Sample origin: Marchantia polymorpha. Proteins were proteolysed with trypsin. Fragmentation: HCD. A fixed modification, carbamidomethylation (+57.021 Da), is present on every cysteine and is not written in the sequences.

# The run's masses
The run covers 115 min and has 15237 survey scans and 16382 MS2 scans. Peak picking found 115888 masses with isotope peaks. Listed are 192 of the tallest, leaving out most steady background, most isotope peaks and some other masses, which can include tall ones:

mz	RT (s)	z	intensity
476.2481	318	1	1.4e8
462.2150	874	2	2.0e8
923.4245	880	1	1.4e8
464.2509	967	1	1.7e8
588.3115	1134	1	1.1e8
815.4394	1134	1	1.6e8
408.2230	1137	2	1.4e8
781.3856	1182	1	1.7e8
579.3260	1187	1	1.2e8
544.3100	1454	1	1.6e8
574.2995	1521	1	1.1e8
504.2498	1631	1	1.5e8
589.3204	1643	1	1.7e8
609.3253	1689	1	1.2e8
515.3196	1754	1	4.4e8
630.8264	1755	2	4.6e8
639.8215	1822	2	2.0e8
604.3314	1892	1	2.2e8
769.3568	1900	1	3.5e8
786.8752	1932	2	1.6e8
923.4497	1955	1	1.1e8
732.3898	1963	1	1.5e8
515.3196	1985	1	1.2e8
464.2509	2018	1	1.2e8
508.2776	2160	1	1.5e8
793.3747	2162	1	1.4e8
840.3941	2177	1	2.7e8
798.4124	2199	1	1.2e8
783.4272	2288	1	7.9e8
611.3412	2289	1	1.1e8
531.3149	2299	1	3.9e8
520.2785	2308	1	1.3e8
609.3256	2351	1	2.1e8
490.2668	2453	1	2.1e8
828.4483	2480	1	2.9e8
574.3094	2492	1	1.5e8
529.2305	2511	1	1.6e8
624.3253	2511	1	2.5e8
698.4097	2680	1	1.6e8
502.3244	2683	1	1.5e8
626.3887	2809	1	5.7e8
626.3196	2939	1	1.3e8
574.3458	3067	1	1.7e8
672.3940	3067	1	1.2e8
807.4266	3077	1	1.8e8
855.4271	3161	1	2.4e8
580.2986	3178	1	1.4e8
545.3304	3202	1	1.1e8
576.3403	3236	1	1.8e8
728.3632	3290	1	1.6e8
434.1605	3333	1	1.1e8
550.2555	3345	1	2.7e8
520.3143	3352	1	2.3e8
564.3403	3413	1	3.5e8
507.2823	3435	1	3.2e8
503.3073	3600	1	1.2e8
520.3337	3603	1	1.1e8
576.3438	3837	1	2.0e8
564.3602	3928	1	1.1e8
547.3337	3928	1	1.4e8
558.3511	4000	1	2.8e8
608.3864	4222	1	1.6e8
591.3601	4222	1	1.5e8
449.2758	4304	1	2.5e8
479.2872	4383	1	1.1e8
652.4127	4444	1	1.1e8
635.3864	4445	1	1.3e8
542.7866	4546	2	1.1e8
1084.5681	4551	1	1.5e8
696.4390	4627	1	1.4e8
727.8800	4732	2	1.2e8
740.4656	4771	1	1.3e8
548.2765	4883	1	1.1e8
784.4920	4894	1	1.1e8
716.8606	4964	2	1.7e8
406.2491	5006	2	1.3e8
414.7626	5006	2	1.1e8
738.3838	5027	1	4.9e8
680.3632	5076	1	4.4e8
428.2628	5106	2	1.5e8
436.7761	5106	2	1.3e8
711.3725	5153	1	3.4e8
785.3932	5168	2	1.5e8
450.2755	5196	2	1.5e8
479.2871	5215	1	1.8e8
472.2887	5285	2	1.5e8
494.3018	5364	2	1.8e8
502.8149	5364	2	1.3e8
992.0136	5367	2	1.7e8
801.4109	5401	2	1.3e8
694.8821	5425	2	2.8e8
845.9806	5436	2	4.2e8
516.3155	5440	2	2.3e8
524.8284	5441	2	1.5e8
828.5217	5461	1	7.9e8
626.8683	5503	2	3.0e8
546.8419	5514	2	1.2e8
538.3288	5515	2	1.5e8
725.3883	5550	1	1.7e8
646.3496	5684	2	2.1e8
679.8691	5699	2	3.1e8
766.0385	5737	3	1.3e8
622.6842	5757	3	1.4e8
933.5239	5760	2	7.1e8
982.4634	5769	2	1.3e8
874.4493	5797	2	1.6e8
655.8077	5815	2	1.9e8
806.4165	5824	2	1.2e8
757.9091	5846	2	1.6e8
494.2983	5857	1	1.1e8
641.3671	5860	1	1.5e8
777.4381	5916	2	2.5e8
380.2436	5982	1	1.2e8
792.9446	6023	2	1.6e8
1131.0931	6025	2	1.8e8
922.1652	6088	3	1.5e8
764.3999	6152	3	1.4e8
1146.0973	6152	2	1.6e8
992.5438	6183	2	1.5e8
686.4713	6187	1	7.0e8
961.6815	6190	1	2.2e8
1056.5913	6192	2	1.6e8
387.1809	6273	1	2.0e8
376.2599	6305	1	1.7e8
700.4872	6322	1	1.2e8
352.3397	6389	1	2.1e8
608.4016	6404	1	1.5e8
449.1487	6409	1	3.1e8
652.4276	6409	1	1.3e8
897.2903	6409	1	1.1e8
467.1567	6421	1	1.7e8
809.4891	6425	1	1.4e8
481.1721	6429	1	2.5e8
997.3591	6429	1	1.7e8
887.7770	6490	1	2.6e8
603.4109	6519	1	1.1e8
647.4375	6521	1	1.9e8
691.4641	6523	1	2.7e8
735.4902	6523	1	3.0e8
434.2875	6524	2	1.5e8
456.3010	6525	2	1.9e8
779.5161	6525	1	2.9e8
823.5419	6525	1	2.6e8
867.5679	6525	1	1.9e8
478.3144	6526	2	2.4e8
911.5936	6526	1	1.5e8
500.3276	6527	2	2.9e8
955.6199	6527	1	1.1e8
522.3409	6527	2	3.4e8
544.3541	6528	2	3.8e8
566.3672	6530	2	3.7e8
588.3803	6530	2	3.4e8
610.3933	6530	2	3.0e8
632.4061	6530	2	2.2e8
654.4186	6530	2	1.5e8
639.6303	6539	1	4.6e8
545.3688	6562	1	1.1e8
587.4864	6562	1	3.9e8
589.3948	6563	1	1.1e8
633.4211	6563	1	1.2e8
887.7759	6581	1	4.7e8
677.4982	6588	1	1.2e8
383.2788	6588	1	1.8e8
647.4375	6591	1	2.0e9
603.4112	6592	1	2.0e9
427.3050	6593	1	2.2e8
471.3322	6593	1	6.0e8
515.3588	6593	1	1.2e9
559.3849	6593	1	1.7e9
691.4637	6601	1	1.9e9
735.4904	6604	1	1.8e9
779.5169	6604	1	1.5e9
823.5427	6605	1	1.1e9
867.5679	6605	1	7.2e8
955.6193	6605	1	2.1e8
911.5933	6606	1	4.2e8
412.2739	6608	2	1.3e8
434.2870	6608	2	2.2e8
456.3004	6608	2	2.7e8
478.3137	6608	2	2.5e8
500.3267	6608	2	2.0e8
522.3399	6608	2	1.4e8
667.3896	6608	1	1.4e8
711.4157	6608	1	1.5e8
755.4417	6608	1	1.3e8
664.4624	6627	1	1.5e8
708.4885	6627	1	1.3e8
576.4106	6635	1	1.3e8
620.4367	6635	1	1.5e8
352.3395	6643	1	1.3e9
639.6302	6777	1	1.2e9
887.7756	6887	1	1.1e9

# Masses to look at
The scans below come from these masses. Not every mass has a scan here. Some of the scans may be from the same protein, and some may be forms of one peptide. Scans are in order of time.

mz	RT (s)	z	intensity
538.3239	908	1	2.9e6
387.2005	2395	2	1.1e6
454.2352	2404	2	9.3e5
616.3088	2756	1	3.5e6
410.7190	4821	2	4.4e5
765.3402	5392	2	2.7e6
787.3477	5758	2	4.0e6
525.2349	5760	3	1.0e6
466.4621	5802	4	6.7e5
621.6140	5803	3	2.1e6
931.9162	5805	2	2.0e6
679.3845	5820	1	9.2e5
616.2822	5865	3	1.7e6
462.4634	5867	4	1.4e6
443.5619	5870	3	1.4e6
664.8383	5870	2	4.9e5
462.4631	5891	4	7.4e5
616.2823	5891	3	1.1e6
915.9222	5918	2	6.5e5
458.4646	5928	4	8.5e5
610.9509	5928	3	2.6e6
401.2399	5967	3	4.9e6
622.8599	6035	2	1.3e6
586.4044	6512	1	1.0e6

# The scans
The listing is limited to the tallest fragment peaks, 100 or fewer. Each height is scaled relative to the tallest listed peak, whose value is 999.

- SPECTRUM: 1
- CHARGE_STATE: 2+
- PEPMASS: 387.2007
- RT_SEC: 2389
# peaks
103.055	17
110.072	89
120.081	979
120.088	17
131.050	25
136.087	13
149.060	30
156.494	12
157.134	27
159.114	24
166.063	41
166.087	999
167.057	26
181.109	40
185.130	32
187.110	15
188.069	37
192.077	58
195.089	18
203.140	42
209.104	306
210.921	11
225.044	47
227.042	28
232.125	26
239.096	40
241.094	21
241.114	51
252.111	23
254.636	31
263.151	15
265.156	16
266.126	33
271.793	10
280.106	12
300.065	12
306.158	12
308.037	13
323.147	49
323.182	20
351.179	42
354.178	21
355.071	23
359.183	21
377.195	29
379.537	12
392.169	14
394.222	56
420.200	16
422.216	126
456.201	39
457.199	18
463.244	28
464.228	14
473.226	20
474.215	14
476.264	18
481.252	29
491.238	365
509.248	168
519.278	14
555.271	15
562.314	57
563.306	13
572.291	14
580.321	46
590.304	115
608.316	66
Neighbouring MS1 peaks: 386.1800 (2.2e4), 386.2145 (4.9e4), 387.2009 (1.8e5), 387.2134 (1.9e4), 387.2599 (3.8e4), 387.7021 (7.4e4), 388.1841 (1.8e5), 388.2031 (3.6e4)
What each peak is: 166.087: y1 +F; 265.156: y2 +V; 209.104: b2 +AH; 266.126: b3 +G; 323.147: b4 +G; 422.216: b5 +V; 509.248: b6 +S; 608.316: b7 +V; 491.238: b6-H2O; 590.304: b7-H2O; 181.109: a2; 394.222: a5; 481.252: a6; 580.321: a7; 159.114: int. VS-CO; 187.110: int. VS; 195.089: int. HG; 252.111: int. HGG; 351.179: int. HGGV; 110.072: imm. H; 120.081: imm. F
Proposed sequence: AHGGVSVF
Reliability: 99%
Source protein: ATP synthase subunit beta, chloroplastic (atpB, P06284)

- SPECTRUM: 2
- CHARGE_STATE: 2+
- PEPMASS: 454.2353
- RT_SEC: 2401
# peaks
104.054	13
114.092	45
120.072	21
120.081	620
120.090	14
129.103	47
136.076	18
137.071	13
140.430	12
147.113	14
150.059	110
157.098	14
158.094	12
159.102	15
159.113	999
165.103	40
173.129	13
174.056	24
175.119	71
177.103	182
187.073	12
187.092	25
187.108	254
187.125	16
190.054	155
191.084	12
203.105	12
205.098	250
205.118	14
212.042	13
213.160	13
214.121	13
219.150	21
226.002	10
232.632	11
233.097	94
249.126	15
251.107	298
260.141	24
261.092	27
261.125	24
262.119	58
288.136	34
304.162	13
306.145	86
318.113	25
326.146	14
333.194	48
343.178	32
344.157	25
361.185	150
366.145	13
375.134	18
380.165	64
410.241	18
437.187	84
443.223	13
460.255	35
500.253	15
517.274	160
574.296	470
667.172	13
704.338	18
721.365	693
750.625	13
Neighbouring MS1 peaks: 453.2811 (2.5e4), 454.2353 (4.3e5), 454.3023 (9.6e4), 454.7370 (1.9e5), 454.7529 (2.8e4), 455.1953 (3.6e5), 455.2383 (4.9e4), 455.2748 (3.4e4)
What each peak is: 175.119: y1 +R; 304.162: y2 +E; 361.185: y3 +G; 460.255: y4 +V; 517.274: y5 +G; 574.296: y6 +G; 721.365: y7 +F; 187.108: b2 +SV; 158.094: y1-NH3; 344.157: y3-NH3; 443.223: y4-NH3; 500.253: y5-NH3; 704.338: y7-NH3; 159.113: a2; 129.103: int. GV-CO; 157.098: int. GV; 177.103: int. FG-CO; 187.073: int. GE; 205.098: int. FG; 214.121: int. GGV; 262.119: int. FGG; 120.081: imm. F
Proposed sequence: SVFGGVGER
Reliability: 99%
Source protein: ATP synthase subunit beta, chloroplastic (atpB, P06284)

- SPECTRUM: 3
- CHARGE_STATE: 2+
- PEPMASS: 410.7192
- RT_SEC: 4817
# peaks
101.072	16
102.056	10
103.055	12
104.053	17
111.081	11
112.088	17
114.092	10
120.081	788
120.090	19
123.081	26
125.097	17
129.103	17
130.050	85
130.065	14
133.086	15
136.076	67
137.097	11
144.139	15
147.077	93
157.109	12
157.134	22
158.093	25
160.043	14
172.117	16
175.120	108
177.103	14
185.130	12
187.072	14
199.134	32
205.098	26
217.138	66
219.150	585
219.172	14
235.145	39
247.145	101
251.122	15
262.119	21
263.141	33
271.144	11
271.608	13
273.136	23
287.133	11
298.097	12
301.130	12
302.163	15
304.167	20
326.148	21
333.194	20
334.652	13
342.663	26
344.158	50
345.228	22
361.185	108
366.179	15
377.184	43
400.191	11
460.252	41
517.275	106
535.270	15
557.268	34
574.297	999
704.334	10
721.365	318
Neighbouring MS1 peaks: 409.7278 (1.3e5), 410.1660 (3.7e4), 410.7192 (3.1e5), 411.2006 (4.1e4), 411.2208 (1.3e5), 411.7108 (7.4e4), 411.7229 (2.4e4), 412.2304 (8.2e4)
Compared with scan 2, this peptide measures about 87.03 Da lighter. The peaks in common include that scan's y1, y6 and y7.
What each peak is: 175.120: y1 +R; 574.297: y6; 721.365: y7 +F; 247.145: b2 +VF; 304.167: b3 +G; 361.185: b4 +G; 460.252: b5 +V; 517.275: b6 +G; 157.109: y1-H2O; 158.093: y1-NH3; 287.133: y2-NH3; 344.158: y3-NH3; 557.268: y6-NH3; 704.334: y7-NH3; 219.150: a2; 333.194: a4; 177.103: int. FG-CO; 187.072: int. GE; 205.098: int. FG; 262.119: int. FGG; 271.144: int. GGVG; 102.056: imm. E; 112.088: imm. R-NH3; 120.081: imm. F
Proposed sequence: VFGGVGER
Reliability: 99%
Source protein: ATP synthase subunit beta, chloroplastic (atpB, P06284)

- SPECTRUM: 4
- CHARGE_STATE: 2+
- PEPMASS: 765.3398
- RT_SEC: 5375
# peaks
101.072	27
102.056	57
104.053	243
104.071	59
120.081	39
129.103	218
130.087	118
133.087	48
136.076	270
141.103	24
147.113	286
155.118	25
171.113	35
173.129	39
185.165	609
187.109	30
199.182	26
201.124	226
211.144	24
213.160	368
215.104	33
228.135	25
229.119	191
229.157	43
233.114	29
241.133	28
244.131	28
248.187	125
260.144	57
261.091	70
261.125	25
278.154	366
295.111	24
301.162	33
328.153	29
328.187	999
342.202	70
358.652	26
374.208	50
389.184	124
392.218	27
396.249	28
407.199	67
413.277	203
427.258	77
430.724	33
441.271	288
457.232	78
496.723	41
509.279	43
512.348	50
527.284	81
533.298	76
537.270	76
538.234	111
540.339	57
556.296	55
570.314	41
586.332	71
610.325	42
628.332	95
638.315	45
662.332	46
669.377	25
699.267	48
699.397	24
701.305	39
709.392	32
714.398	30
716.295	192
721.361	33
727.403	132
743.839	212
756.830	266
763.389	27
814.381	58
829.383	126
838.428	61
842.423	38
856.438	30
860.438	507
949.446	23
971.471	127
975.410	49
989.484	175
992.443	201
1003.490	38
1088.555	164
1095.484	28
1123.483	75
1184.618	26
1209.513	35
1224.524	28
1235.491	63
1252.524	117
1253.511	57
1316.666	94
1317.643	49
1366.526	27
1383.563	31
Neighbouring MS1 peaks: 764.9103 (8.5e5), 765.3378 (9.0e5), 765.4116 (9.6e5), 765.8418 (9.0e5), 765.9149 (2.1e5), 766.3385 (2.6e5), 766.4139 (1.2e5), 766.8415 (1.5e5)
What each peak is: 147.113: y1 +K; 278.154: y2 +M; 407.199: y3 +E; 538.234: y4 +M; 701.305: y5 +Y; 814.381: y6 +L; 301.162: b2 +[+43.0058]-TR; 716.295: b6; 358.652: b6^2; 829.383: b7 +L; 992.443: b8 +Y; 496.723: b8^2; 1123.483: b9 +M; 1252.524: b10 +E; 1383.563: b11 +M; 129.103: y1-H2O; 130.087: y1-NH3; 260.144: y2-H2O; 261.125: y2-NH3; 389.184: y3-H2O; 699.267: b6-NH3; 975.410: b8-NH3; 1235.491: b10-NH3; 1366.526: b11-NH3; 1095.484: a9; 1224.524: a10; 756.830: precursor-NH3^2; 102.056: imm. E; 104.053: imm. M; 136.076: imm. Y
Proposed sequence: [+43.0058]-TREGNDLYMEMK
Reliability: 75%
Could also be: something else (25%)
Source protein: ATP synthase subunit beta, chloroplastic (atpB, P06284), if the peptide is right

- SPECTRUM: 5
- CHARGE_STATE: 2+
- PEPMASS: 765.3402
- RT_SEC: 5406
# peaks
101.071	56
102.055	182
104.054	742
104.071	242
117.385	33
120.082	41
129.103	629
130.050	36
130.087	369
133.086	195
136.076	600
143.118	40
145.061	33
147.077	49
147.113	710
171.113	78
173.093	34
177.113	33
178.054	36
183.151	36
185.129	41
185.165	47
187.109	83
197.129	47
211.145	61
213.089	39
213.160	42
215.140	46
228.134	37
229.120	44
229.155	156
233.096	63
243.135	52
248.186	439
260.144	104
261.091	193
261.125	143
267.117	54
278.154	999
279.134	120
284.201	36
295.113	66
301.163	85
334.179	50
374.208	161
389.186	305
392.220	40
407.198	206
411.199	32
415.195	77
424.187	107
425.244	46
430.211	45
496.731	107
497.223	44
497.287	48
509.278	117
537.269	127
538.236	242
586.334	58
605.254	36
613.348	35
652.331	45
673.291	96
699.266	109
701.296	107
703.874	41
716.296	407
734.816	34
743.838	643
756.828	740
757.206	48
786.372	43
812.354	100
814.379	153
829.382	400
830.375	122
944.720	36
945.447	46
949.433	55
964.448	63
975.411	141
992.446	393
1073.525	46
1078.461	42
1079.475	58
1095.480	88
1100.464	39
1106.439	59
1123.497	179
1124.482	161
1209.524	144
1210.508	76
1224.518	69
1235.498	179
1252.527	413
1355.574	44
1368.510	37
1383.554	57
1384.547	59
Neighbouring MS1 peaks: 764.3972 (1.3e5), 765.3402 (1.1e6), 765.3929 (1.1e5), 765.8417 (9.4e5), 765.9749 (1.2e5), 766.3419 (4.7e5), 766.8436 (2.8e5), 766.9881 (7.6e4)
What each peak is: 147.113: y1 +K; 278.154: y2 +M; 407.198: y3 +E; 538.236: y4 +M; 701.296: y5 +Y; 814.379: y6 +L; 1100.464: y9 +GND; 145.061: b1 +[+43.0058]-T; 301.163: b2 +R; 430.211: b3 +E; 716.296: b6 +GND; 829.382: b7 +L; 415.195: b7^2; 992.446: b8 +Y; 496.731: b8^2; 1123.497: b9 +M; 1252.527: b10 +E; 1383.554: b11 +M; 129.103: y1-H2O; 130.087: y1-NH3; 260.144: y2-H2O; 261.125: y2-NH3; 389.186: y3-H2O; 699.266: b6-NH3; 812.354: b7-NH3; 975.411: b8-NH3; 1235.498: b10-NH3; 964.448: a8; 1355.574: a11; 756.828: precursor-NH3^2; 229.120: int. DL; 233.096: int. ME-CO; 261.091: int. ME; 267.117: int. YM-CO; 295.113: int. YM; 102.055: imm. E; 104.054: imm. M; 136.076: imm. Y; 1384.547: b11+i
Proposed sequence: [+43.0058]-TREGNDLYMEMK
Reliability: 85%
Could also be: something else (15%)
Source protein: ATP synthase subunit beta, chloroplastic (atpB, P06284)

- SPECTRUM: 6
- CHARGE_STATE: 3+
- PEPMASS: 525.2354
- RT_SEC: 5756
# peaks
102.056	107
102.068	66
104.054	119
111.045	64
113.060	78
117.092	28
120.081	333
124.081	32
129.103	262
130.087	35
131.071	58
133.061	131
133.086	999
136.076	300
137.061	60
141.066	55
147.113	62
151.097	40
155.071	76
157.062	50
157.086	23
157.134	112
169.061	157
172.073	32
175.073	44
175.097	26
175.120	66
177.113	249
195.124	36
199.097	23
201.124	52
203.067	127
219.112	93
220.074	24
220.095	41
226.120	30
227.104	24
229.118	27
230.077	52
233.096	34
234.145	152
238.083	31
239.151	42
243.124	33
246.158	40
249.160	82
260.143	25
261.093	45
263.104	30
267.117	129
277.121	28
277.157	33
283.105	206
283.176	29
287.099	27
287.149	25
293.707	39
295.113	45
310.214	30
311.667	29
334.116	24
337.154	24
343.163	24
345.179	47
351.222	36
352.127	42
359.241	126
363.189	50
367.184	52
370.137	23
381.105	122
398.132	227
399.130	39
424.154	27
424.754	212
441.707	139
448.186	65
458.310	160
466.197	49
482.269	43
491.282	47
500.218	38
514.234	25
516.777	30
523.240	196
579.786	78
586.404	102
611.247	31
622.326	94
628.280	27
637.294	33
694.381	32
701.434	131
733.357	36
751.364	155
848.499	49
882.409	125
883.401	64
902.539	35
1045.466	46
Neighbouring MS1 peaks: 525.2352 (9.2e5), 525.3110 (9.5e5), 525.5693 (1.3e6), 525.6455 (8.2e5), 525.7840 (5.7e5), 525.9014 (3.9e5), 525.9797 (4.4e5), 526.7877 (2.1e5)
What each peak is: 147.113: y1 +K; 234.145: y2 +S; 363.189: y3 +E; 491.282: y4 +K; 622.326: y5 +M; 311.667: y5^2; 751.364: y6 +E; 882.409: y7 +M; 441.707: y7^2; 1045.466: y8 +Y; 523.240: y8^2; 579.786: y9^2 +L; 637.294: y10^2 +D; 129.103: y1-H2O; 130.087: y1-NH3; 345.179: y3-H2O; 733.357: y6-H2O; 367.184: y6-H2O^2; 514.234: y8-H2O^2; 628.280: y10-H2O^2; 169.061: b2-H2O; 283.105: b3-H2O; 398.132: b4-H2O; 102.056: a1; 287.099: int. GND; 343.163: int. NDL; 424.154: int. YME; 104.054: imm. M; 136.076: imm. Y
Proposed sequence: EGNDLYMEMKESK
Reliability: 99%
Source protein: ATP synthase subunit beta, chloroplastic (atpB, P06284)
Probably co-isolated: SDFDKVIAR, charge 2, m/z 525.78; its peaks: 175.120: y1; 203.067: b2; 246.158: y2; 359.241: y3; 458.310: y4; 586.404: y5; 701.434: y6; 848.499: y7

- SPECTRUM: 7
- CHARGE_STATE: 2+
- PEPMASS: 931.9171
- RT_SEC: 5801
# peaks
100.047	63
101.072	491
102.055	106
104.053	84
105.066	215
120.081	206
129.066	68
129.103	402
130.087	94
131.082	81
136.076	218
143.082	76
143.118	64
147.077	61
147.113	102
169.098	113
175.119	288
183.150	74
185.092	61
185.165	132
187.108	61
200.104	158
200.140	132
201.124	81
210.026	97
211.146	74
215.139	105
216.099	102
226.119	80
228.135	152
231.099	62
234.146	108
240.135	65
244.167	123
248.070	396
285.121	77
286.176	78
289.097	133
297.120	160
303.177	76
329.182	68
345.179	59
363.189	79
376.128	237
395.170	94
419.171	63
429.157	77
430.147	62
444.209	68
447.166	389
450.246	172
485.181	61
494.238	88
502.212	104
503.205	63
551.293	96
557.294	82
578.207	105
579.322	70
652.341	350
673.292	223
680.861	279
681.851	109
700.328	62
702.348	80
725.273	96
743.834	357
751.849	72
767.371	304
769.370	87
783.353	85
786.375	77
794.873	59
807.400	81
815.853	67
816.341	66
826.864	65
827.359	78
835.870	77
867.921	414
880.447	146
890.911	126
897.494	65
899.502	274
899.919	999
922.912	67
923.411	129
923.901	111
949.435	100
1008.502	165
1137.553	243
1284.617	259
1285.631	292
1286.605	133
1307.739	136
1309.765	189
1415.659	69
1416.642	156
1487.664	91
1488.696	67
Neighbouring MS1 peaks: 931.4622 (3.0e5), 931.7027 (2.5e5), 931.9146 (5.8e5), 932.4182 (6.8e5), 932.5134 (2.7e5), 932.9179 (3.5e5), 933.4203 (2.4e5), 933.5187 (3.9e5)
Relative to scan 6, the neutral mass is about 289.14 Da heavier. Recurring here: that scan's y1, y2 and y3.
What each peak is: 147.113: y1 +K; 234.146: y2 +S; 363.189: y3 +E; 767.371: y6 +EM[+15.9949]K; 673.292: b6; 786.375: b7 +L; 949.435: b8 +Y; 129.103: y1-H2O; 130.087: y1-NH3; 345.179: y3-H2O; 899.919: precursor-CH4SO^2; 922.912: precursor-H2O^2; 923.411: precursor-NH3^2; 102.055: imm. E; 104.053: imm. M; 136.076: imm. Y
Proposed sequence: TREGNDLYM[+15.9949]EM[+15.9949]KESK
Reliability: 90%
Source protein: ATP synthase subunit beta, chloroplastic (atpB, P06284)
Probably co-isolated: SCQAMFEQIDTTFQR, charge 2, m/z 931.41; its peaks: 175.119: y1; 248.070: b2; 303.177: y2; 376.128: b3; 447.166: b4; 450.246: y3; 551.293: y4; 578.207: b5; 652.341: y5; 725.273: b6; 1137.553: y9; 1284.617: y10; 1415.659: y11

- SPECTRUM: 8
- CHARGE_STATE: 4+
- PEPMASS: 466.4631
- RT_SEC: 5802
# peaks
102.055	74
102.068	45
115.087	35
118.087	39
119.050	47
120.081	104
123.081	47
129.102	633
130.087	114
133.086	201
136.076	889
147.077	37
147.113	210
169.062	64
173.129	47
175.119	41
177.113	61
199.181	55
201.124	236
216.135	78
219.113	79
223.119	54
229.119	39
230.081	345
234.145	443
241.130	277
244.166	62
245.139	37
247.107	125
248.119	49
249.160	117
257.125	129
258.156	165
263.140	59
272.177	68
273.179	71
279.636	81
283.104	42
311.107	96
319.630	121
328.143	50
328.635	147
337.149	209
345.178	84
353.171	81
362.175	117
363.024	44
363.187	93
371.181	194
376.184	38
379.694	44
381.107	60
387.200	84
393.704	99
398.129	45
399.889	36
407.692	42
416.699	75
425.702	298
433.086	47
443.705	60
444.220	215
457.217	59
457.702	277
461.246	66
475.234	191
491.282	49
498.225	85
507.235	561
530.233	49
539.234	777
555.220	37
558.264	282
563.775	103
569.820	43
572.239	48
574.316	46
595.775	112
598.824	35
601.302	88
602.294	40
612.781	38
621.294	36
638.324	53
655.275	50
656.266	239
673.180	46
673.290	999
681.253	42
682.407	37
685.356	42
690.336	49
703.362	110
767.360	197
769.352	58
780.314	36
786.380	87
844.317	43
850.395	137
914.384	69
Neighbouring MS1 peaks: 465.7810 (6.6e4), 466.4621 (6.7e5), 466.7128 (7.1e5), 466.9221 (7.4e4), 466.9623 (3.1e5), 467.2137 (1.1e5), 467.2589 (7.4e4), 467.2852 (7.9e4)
The same neutral mass as scan 7, at another charge and at about the same time. Shared peaks include scan 7's b6, b7, y1, y2, y3 and y6.
What each peak is: 147.113: y1 +K; 234.145: y2 +S; 363.187: y3 +E; 491.282: y4 +K; 638.324: y5 +M[+15.9949]; 767.360: y6 +E; 457.702: y7^2 +M[+15.9949]; 539.234: y8^2 +Y; 595.775: y9^2 +L; 258.156: b2 +TR; 387.200: b3 +E; 444.220: b4 +G; 558.264: b5 +N; 279.636: b5^2; 673.290: b6 +D; 337.149: b6^2; 786.380: b7 +L; 129.102: y1-H2O; 130.087: y1-NH3; 216.135: y2-H2O; 345.178: y3-H2O; 574.316: y5-CH4SO; 621.294: y5-NH3; 703.362: y6-CH4SO; 850.395: y7-CH4SO; 425.702: y7-CH4SO^2; 507.235: y8-CH4SO^2; 530.233: y8-H2O^2; 563.775: y9-CH4SO^2; 241.130: b2-NH3; 655.275: b6-H2O; 656.266: b6-NH3; 328.143: b6-H2O^2; 328.635: b6-NH3^2; 769.352: b7-NH3; 201.124: int. DL-CO; 229.119: int. DL; 311.107: int. YM[+15.9949]; 457.217: int. REGN; 102.055: imm. E; 136.076: imm. Y
Proposed sequence: TREGNDLYM[+15.9949]EM[+15.9949]KESK
Reliability: 99%
Source protein: ATP synthase subunit beta, chloroplastic (atpB, P06284)

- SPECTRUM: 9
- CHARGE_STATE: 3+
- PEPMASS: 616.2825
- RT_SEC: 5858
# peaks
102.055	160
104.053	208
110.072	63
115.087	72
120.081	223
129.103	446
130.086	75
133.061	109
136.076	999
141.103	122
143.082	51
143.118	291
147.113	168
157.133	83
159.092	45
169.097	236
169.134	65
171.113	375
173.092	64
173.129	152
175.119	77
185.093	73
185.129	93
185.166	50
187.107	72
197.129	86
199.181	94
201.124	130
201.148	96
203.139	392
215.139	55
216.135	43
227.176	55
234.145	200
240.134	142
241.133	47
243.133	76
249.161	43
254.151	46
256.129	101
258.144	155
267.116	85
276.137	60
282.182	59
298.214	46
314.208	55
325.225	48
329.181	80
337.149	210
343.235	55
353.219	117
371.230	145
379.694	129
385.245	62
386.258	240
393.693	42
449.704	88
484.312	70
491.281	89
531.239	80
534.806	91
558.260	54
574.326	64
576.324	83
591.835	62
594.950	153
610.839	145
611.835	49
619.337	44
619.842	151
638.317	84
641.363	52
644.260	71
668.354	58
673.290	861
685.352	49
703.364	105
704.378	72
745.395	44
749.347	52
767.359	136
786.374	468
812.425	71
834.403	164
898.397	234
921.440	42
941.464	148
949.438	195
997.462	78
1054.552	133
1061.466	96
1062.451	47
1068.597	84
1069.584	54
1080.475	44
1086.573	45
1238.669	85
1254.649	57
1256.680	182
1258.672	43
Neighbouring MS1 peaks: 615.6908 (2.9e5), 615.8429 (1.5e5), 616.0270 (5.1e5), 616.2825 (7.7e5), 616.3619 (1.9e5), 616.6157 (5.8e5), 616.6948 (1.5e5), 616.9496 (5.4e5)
Relative to scan 7, this peptide measures about 15.99 Da lighter. Shared peaks include that scan's b6, b7, b8, y1, y2 and y6.
What each peak is: 147.113: y1 +K; 234.145: y2 +S; 491.281: y4 +KE; 638.317: y5 +M[+15.9949]; 767.359: y6 +E; 898.397: y7 +M; 449.704: y7^2; 1061.466: y8 +Y; 531.239: y8^2; 558.260: b5; 673.290: b6 +D; 337.149: b6^2; 786.374: b7 +L; 393.693: b7^2; 949.438: b8 +Y; 1080.475: b9 +M; 129.103: y1-H2O; 130.086: y1-NH3; 216.135: y2-H2O; 173.092: y3-H2O^2; 703.364: y6-CH4SO; 749.347: y6-H2O; 834.403: y7-CH4SO; 997.462: y8-CH4SO; 241.133: b2-NH3; 921.440: a8; 594.950: precursor-CH4SO^3; 102.055: imm. E; 104.053: imm. M; 136.076: imm. Y
Proposed sequence: TREGNDLYMEM[+15.9949]KESK
Reliability: 99%
Source protein: ATP synthase subunit beta, chloroplastic (atpB, P06284)

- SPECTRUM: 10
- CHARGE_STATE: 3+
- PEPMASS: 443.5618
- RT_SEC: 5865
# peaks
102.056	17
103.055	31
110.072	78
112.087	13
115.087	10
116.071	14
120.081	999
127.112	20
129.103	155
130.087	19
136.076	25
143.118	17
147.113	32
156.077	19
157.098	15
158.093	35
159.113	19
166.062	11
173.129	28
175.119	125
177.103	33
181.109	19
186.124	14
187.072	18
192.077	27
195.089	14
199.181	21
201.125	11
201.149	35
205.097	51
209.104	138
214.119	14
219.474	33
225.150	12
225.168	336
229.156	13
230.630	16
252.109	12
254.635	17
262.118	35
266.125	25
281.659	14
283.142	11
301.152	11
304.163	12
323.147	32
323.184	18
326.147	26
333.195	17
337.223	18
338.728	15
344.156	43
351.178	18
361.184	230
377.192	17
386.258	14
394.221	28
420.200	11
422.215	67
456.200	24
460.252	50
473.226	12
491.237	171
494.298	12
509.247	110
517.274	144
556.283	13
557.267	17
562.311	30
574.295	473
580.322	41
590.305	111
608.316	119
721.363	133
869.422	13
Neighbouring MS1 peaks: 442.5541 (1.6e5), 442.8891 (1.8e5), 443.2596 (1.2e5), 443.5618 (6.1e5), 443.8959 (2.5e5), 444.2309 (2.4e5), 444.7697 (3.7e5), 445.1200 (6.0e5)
Relative to scan 2, this peptide measures about 421.21 Da heavier. Shared peaks include that scan's y1, y2, y3, y4, y5, y6 and y7. Moved by the same mass: scan 2's b2 to 608.316 (b7 here).
What each peak is: 175.119: y1 +R; 304.163: y2 +E; 361.184: y3 +G; 460.252: y4 +V; 230.630: y4^2; 517.274: y5 +G; 574.295: y6 +G; 721.363: y7 +F; 209.104: b2 +AH; 266.125: b3 +G; 323.147: b4 +G; 422.215: b5 +V; 509.247: b6 +S; 608.316: b7 +V; 869.422: b10 +FGG; 158.093: y1-NH3; 344.156: y3-NH3; 556.283: y6-H2O; 557.267: y6-NH3; 491.237: b6-H2O; 590.305: b7-H2O; 181.109: a2; 394.221: a5; 580.322: a7; 129.103: int. GV-CO; 157.098: int. GV; 177.103: int. FG-CO; 187.072: int. GE; 195.089: int. HG; 205.097: int. FG; 214.119: int. GGV; 252.109: int. HGG; 262.118: int. FGG; 301.152: int. GGVS; 351.178: int. HGGV; 102.056: imm. E; 110.072: imm. H; 112.087: imm. R-NH3; 120.081: imm. F
Proposed sequence: AHGGVSVFGGVGER
Reliability: 99%
Source protein: ATP synthase subunit beta, chloroplastic (atpB, P06284)

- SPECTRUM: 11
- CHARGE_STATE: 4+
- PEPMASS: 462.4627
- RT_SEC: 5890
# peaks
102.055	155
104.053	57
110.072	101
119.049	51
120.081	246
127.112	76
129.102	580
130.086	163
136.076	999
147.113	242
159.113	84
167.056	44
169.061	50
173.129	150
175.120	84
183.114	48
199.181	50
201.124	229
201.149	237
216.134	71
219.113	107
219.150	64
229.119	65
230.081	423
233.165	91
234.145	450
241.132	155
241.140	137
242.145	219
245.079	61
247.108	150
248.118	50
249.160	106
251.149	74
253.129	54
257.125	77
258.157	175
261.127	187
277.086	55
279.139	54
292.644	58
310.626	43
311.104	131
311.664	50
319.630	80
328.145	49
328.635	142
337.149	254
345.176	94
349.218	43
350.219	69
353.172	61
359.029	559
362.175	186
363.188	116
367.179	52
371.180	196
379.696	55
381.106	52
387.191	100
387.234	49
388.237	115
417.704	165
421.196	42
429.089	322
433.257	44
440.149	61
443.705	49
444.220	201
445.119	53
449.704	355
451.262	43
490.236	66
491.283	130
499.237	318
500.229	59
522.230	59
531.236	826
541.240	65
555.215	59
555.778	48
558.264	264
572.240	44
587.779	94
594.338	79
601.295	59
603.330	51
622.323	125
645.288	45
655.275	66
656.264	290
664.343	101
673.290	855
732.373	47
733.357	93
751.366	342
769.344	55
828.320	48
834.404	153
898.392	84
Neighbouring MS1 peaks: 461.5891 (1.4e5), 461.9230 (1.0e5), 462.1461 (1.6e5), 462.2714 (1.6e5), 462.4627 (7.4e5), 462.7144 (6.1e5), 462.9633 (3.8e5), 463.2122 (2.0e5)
Same neutral mass as scan 9, in a different charge state. A modification may sit on another residue here, which would move the fragments between the two sites. Shared peaks include that scan's b5, b6, b6^2, y1, y2, y4, y7^2 and y8^2.
What each peak is: 147.113: y1 +K; 234.145: y2 +S; 363.188: y3 +E; 491.283: y4 +K; 622.323: y5 +M; 311.664: y5^2; 751.366: y6 +E; 449.704: y7^2 +M[+15.9949]; 531.236: y8^2 +Y; 587.779: y9^2 +L; 645.288: y10^2 +D; 258.157: b2 +TR; 444.220: b4 +EG; 558.264: b5 +N; 673.290: b6 +D; 337.149: b6^2; 129.102: y1-H2O; 130.086: y1-NH3; 216.134: y2-H2O; 345.176: y3-H2O; 733.357: y6-H2O; 367.179: y6-H2O^2; 834.404: y7-CH4SO; 417.704: y7-CH4SO^2; 499.237: y8-CH4SO^2; 522.230: y8-H2O^2; 555.778: y9-CH4SO^2; 241.132: b2-NH3; 541.240: b5-NH3; 655.275: b6-H2O; 656.264: b6-NH3; 328.145: b6-H2O^2; 328.635: b6-NH3^2; 769.344: b7-NH3; 201.124: int. DL-CO; 229.119: int. DL; 277.086: int. M[+15.9949]E; 311.104: int. YM[+15.9949]; 440.149: int. YM[+15.9949]E; 102.055: imm. E; 104.053: imm. M; 136.076: imm. Y
Proposed sequence: TREGNDLYM[+15.9949]EMKESK
Reliability: 99%
Source protein: ATP synthase subunit beta, chloroplastic (atpB, P06284)

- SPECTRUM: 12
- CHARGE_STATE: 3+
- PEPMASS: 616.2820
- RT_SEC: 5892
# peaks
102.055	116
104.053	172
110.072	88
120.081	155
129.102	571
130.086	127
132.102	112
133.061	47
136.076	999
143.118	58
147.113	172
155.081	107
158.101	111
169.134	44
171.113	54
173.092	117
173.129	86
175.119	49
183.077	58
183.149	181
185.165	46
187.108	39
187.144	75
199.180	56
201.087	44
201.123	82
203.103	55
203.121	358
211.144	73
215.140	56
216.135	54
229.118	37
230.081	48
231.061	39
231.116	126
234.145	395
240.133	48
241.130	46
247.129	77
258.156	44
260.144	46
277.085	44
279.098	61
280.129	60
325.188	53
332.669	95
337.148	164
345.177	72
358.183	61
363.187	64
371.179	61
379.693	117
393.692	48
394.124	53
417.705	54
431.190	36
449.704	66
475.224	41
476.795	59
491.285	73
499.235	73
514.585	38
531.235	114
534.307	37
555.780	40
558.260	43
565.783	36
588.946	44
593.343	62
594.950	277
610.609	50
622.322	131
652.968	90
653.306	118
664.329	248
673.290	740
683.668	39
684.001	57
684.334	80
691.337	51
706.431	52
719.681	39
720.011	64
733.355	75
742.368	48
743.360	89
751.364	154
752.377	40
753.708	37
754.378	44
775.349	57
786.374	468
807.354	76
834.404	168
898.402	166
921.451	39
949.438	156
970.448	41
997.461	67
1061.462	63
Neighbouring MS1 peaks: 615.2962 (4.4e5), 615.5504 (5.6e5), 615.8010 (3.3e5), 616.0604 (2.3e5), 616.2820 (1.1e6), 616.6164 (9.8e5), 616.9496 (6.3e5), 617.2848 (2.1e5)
Same precursor as scan 9. A modification may sit on another residue here, which would move the fragments between the two sites. Shared peaks include that scan's b8, y1, y2, y4, y7, y7^2, y8 and y8^2.
What each peak is: 147.113: y1 +K; 234.145: y2 +S; 363.187: y3 +E; 491.285: y4 +K; 622.322: y5 +M; 751.364: y6 +E; 898.402: y7 +M[+15.9949]; 449.704: y7^2; 1061.462: y8 +Y; 531.235: y8^2; 258.156: b2 +TR; 558.260: b5 +EGN; 673.290: b6 +D; 337.148: b6^2; 786.374: b7 +L; 393.692: b7^2; 949.438: b8 +Y; 475.224: b8^2; 807.354: b13^2; 129.102: y1-H2O; 130.086: y1-NH3; 216.135: y2-H2O; 345.177: y3-H2O; 173.092: y3-H2O^2; 733.355: y6-H2O; 834.404: y7-CH4SO; 417.705: y7-CH4SO^2; 997.461: y8-CH4SO; 499.235: y8-CH4SO^2; 241.130: b2-NH3; 594.950: precursor-CH4SO^3; 610.609: precursor-NH3^3; 201.123: int. DL-CO; 229.118: int. DL; 260.144: int. MK; 277.085: int. M[+15.9949]E; 102.055: imm. E; 104.053: imm. M; 136.076: imm. Y
Proposed sequence: TREGNDLYM[+15.9949]EMKESK
Reliability: 99%
Source protein: ATP synthase subunit beta, chloroplastic (atpB, P06284)

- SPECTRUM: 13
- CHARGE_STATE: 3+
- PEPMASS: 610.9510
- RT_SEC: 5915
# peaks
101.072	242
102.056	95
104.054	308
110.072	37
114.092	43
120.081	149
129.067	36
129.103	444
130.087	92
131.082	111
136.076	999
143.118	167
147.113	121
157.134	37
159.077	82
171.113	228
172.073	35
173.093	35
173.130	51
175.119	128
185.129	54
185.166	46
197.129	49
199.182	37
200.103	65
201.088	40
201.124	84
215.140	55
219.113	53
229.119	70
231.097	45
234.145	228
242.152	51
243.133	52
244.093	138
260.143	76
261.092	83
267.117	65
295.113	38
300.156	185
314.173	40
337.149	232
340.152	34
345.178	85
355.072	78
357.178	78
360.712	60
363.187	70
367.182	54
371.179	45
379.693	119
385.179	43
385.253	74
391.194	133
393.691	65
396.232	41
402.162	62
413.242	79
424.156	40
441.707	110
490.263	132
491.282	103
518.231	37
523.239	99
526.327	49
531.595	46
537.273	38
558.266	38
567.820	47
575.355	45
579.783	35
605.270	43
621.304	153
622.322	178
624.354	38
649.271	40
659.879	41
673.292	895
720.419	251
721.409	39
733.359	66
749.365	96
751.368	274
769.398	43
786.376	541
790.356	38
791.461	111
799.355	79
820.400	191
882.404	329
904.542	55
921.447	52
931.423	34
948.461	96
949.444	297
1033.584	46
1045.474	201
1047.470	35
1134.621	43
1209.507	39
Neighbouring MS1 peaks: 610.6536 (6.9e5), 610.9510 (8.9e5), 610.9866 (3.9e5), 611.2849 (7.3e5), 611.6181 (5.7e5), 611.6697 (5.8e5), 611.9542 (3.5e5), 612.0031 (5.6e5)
Relative to scan 11, this peptide measures about 15.99 Da lighter. Recurring here: that scan's b6, b6^2, y1, y2, y3, y4, y5 and y6. Moved by the same mass, divided by the ion's charge: scan 11's y7^2 to 441.707, y8^2 to 523.239, y9^2 to 579.783.
What each peak is: 147.113: y1 +K; 234.145: y2 +S; 363.187: y3 +E; 491.282: y4 +K; 622.322: y5 +M; 751.368: y6 +E; 882.404: y7 +M; 441.707: y7^2; 1045.474: y8 +Y; 523.239: y8^2; 579.783: y9^2 +L; 558.266: b5; 673.292: b6 +D; 337.149: b6^2; 786.376: b7 +L; 393.691: b7^2; 949.444: b8 +Y; 605.270: b10^2 +ME; 799.355: b13^2 +MKE; 129.103: y1-H2O; 130.087: y1-NH3; 345.178: y3-H2O; 173.093: y3-H2O^2; 733.359: y6-H2O; 367.182: y6-H2O^2; 385.179: b7-NH3^2; 931.423: b8-H2O; 790.356: b13-H2O^2; 921.447: a8; 172.073: int. GN; 201.124: int. DL-CO; 229.119: int. DL; 260.143: int. MK; 261.092: int. ME; 267.117: int. YM-CO; 295.113: int. YM; 424.156: int. YME; 518.231: int. EMKE; 102.056: imm. E; 104.054: imm. M; 136.076: imm. Y
Proposed sequence: TREGNDLYMEMKESK
Reliability: 99%
Source protein: ATP synthase subunit beta, chloroplastic (atpB, P06284)
Probably co-isolated: VAEILDQLQAQMVSER, charge 3, m/z 610.65; its peaks: 171.113: b2; 175.119: y1; 300.156: b3; 391.194: y3; 413.242: b4; 490.263: y4; 526.327: b5; 621.304: y5; 749.365: y6; 820.400: y7; 948.461: y8

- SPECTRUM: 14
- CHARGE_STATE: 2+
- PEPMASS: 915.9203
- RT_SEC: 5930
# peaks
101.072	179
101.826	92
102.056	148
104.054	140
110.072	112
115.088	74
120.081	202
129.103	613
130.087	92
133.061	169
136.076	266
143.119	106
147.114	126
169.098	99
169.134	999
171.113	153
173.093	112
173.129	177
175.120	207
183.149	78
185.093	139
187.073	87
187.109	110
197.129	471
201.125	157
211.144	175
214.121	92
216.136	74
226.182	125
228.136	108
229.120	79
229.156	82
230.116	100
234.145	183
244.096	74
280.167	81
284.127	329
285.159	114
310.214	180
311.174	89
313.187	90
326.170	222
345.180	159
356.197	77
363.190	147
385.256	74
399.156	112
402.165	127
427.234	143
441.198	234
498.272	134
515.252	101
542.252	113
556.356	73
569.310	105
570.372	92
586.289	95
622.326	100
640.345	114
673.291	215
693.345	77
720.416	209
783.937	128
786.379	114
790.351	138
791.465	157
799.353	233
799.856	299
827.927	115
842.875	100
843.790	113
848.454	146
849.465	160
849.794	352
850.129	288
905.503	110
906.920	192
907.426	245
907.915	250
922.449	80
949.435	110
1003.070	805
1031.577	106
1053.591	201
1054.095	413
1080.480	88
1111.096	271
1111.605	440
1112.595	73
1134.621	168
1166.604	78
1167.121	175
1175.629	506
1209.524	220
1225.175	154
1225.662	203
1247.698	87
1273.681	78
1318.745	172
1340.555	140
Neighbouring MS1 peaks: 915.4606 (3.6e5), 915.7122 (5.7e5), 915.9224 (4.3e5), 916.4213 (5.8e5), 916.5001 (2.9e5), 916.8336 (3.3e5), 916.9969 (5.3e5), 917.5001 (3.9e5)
Same neutral mass as scan 13, in a different charge state and at about the same time. The peaks in common include that scan's b6, b7, b8, b13^2, y1, y2, y3 and y5.
What each peak is: 147.114: y1 +K; 234.145: y2 +S; 363.190: y3 +E; 622.326: y5 +MK; 673.291: b6; 786.379: b7 +L; 949.435: b8 +Y; 1080.480: b9 +M; 1209.524: b10 +E; 1340.555: b11 +M; 799.353: b13^2 +KE; 842.875: b14^2 +S; 129.103: y1-H2O; 130.087: y1-NH3; 216.136: y2-H2O; 345.180: y3-H2O; 790.351: b13-H2O^2; 906.920: precursor-H2O^2; 907.426: precursor-NH3^2; 102.056: imm. E; 104.054: imm. M; 136.076: imm. Y; 799.856: b13^2+i
Proposed sequence: TREGNDLYMEMKESK
Reliability: 99%
Source protein: ATP synthase subunit beta, chloroplastic (atpB, P06284)

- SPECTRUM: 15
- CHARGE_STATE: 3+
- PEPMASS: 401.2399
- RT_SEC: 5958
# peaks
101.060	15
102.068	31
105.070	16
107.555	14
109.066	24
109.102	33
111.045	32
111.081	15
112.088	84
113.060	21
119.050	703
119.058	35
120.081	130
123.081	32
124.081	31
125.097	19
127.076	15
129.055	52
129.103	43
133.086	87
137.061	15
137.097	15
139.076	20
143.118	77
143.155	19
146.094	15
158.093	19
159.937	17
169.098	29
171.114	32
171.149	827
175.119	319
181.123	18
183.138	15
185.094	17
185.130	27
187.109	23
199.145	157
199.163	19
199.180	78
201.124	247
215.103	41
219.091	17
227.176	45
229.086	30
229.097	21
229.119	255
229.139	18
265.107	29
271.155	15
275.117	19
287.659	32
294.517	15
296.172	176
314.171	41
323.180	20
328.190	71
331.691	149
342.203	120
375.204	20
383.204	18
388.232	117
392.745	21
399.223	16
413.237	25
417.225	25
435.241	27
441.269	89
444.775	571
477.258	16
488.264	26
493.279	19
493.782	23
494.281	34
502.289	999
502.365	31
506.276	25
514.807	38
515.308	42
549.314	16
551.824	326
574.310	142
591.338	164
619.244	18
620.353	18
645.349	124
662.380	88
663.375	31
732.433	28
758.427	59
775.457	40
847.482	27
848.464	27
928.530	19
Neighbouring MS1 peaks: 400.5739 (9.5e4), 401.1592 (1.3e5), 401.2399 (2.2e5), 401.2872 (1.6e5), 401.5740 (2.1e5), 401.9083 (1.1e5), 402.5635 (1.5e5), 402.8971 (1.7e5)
What each peak is: 175.119: y1 +R; 494.281: y3 +YR; 591.338: y4 +P; 296.172: y4^2; 662.380: y5 +A; 331.691: y5^2; 775.457: y6 +L; 388.232: y6^2; 444.775: y7^2 +L; 502.289: y8^2 +D; 551.824: y9^2 +V; 199.145: b2 +VV; 314.171: b3 +D; 158.093: y1-NH3; 477.258: y3-NH3; 574.310: y4-NH3; 287.659: y4-NH3^2; 645.349: y5-NH3; 323.180: y5-NH3^2; 758.427: y6-NH3; 493.279: y8-H2O^2; 171.149: a2; 169.098: int. AP; 185.130: int. LA; 187.109: int. VD-CO; 199.180: int. LL-CO; 201.124: int. DL-CO; 215.103: int. VD; 227.176: int. LL; 229.119: int. DL; 328.190: int. VDL; 342.203: int. DLL; 413.237: int. DLLA; 417.225: int. PYR; 441.269: int. VDLL; 488.264: int. APYR; 112.088: imm. R-NH3
Proposed sequence: VVDLLAPYRR
Reliability: 99%
Source protein: ATP synthase subunit beta, chloroplastic (atpB, P06284)

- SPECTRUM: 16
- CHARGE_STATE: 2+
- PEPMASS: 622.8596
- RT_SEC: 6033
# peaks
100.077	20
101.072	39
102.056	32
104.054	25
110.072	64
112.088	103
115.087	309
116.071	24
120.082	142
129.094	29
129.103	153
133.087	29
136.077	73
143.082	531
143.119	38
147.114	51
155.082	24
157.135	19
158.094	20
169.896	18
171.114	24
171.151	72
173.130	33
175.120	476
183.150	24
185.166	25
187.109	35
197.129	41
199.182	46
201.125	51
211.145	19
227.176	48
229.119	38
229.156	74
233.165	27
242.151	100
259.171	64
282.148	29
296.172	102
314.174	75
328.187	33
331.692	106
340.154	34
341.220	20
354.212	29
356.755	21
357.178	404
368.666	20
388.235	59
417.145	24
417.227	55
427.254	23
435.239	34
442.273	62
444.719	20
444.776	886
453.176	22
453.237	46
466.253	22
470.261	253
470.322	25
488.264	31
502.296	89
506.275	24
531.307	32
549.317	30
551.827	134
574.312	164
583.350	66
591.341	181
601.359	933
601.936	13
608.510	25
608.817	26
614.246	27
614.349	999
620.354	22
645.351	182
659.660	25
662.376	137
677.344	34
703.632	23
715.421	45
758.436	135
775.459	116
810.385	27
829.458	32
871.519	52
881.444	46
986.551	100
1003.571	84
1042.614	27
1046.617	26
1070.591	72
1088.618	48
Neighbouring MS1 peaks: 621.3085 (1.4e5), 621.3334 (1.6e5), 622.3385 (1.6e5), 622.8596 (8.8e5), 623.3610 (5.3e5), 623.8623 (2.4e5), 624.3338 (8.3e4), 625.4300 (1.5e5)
Compared with scan 15, the neutral mass is about 43.01 Da heavier. Shared peaks include that scan's y4, y5, y5^2, y6, y6^2, y7^2, y8^2 and y9^2. Moved by the same mass: that scan's b2 to 242.151, b3 to 357.178.
What each peak is: 175.120: y1 +R; 591.341: y4 +PYR; 662.376: y5 +A; 331.692: y5^2; 775.459: y6 +L; 388.235: y6^2; 444.776: y7^2 +L; 1003.571: y8 +D; 502.296: y8^2; 551.827: y9^2 +V; 143.082: b1 +[+43.0058]-V; 242.151: b2 +V; 357.178: b3 +D; 470.261: b4 +L; 583.350: b5 +L; 1070.591: b9; 158.094: y1-NH3; 574.312: y4-NH3; 645.351: y5-NH3; 758.436: y6-NH3; 871.519: y7-NH3; 986.551: y8-NH3; 115.087: a1; 1042.614: a9; 614.349: precursor-NH3^2; 199.182: int. LL-CO; 201.125: int. DL-CO; 227.176: int. LL; 229.119: int. DL; 328.187: int. VDL; 417.227: int. PYR; 488.264: int. APYR; 112.088: imm. R-NH3; 136.077: imm. Y
Proposed sequence: [+43.0058]-VVDLLAPYRR
Reliability: 90%
Source protein: ATP synthase subunit beta, chloroplastic (atpB, P06284)

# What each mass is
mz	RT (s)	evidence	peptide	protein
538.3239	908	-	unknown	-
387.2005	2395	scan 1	AHGGVSVF	atpB
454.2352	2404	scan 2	SVFGGVGER	atpB
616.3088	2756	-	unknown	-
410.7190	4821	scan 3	VFGGVGER	atpB
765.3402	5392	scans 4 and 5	[+43.0058]-TREGNDLYMEMK	atpB
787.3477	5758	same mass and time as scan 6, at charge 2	EGNDLYMEMKESK	atpB
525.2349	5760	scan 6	EGNDLYMEMKESK	atpB
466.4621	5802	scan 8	TREGNDLYM[+15.9949]EM[+15.9949]KESK	atpB
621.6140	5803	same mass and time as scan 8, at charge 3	TREGNDLYM[+15.9949]EM[+15.9949]KESK	atpB
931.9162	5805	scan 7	TREGNDLYM[+15.9949]EM[+15.9949]KESK	atpB
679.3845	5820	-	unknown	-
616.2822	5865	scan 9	TREGNDLYMEM[+15.9949]KESK	atpB
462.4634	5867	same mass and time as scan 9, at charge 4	TREGNDLYMEM[+15.9949]KESK	atpB
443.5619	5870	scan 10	AHGGVSVFGGVGER	atpB
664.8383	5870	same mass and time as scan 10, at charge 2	AHGGVSVFGGVGER	atpB
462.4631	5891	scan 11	TREGNDLYM[+15.9949]EMKESK	atpB
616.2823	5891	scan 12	TREGNDLYM[+15.9949]EMKESK	atpB
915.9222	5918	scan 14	TREGNDLYMEMKESK	atpB
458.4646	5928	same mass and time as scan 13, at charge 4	TREGNDLYMEMKESK	atpB
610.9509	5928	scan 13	TREGNDLYMEMKESK	atpB
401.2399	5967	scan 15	VVDLLAPYRR	atpB
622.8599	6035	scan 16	[+43.0058]-VVDLLAPYRR	atpB
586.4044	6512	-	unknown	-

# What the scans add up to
- Scans 1, 2, 3, 5, 6, 7, 8, 9, 10, 11, 12, 13, 14, 15 and 16: 8 peptides of ATP synthase subunit beta, chloroplastic (atpB, P06284). These scans cover residues 153-162 and 190-218 of its 492 residues. Scan 4 may belong here too.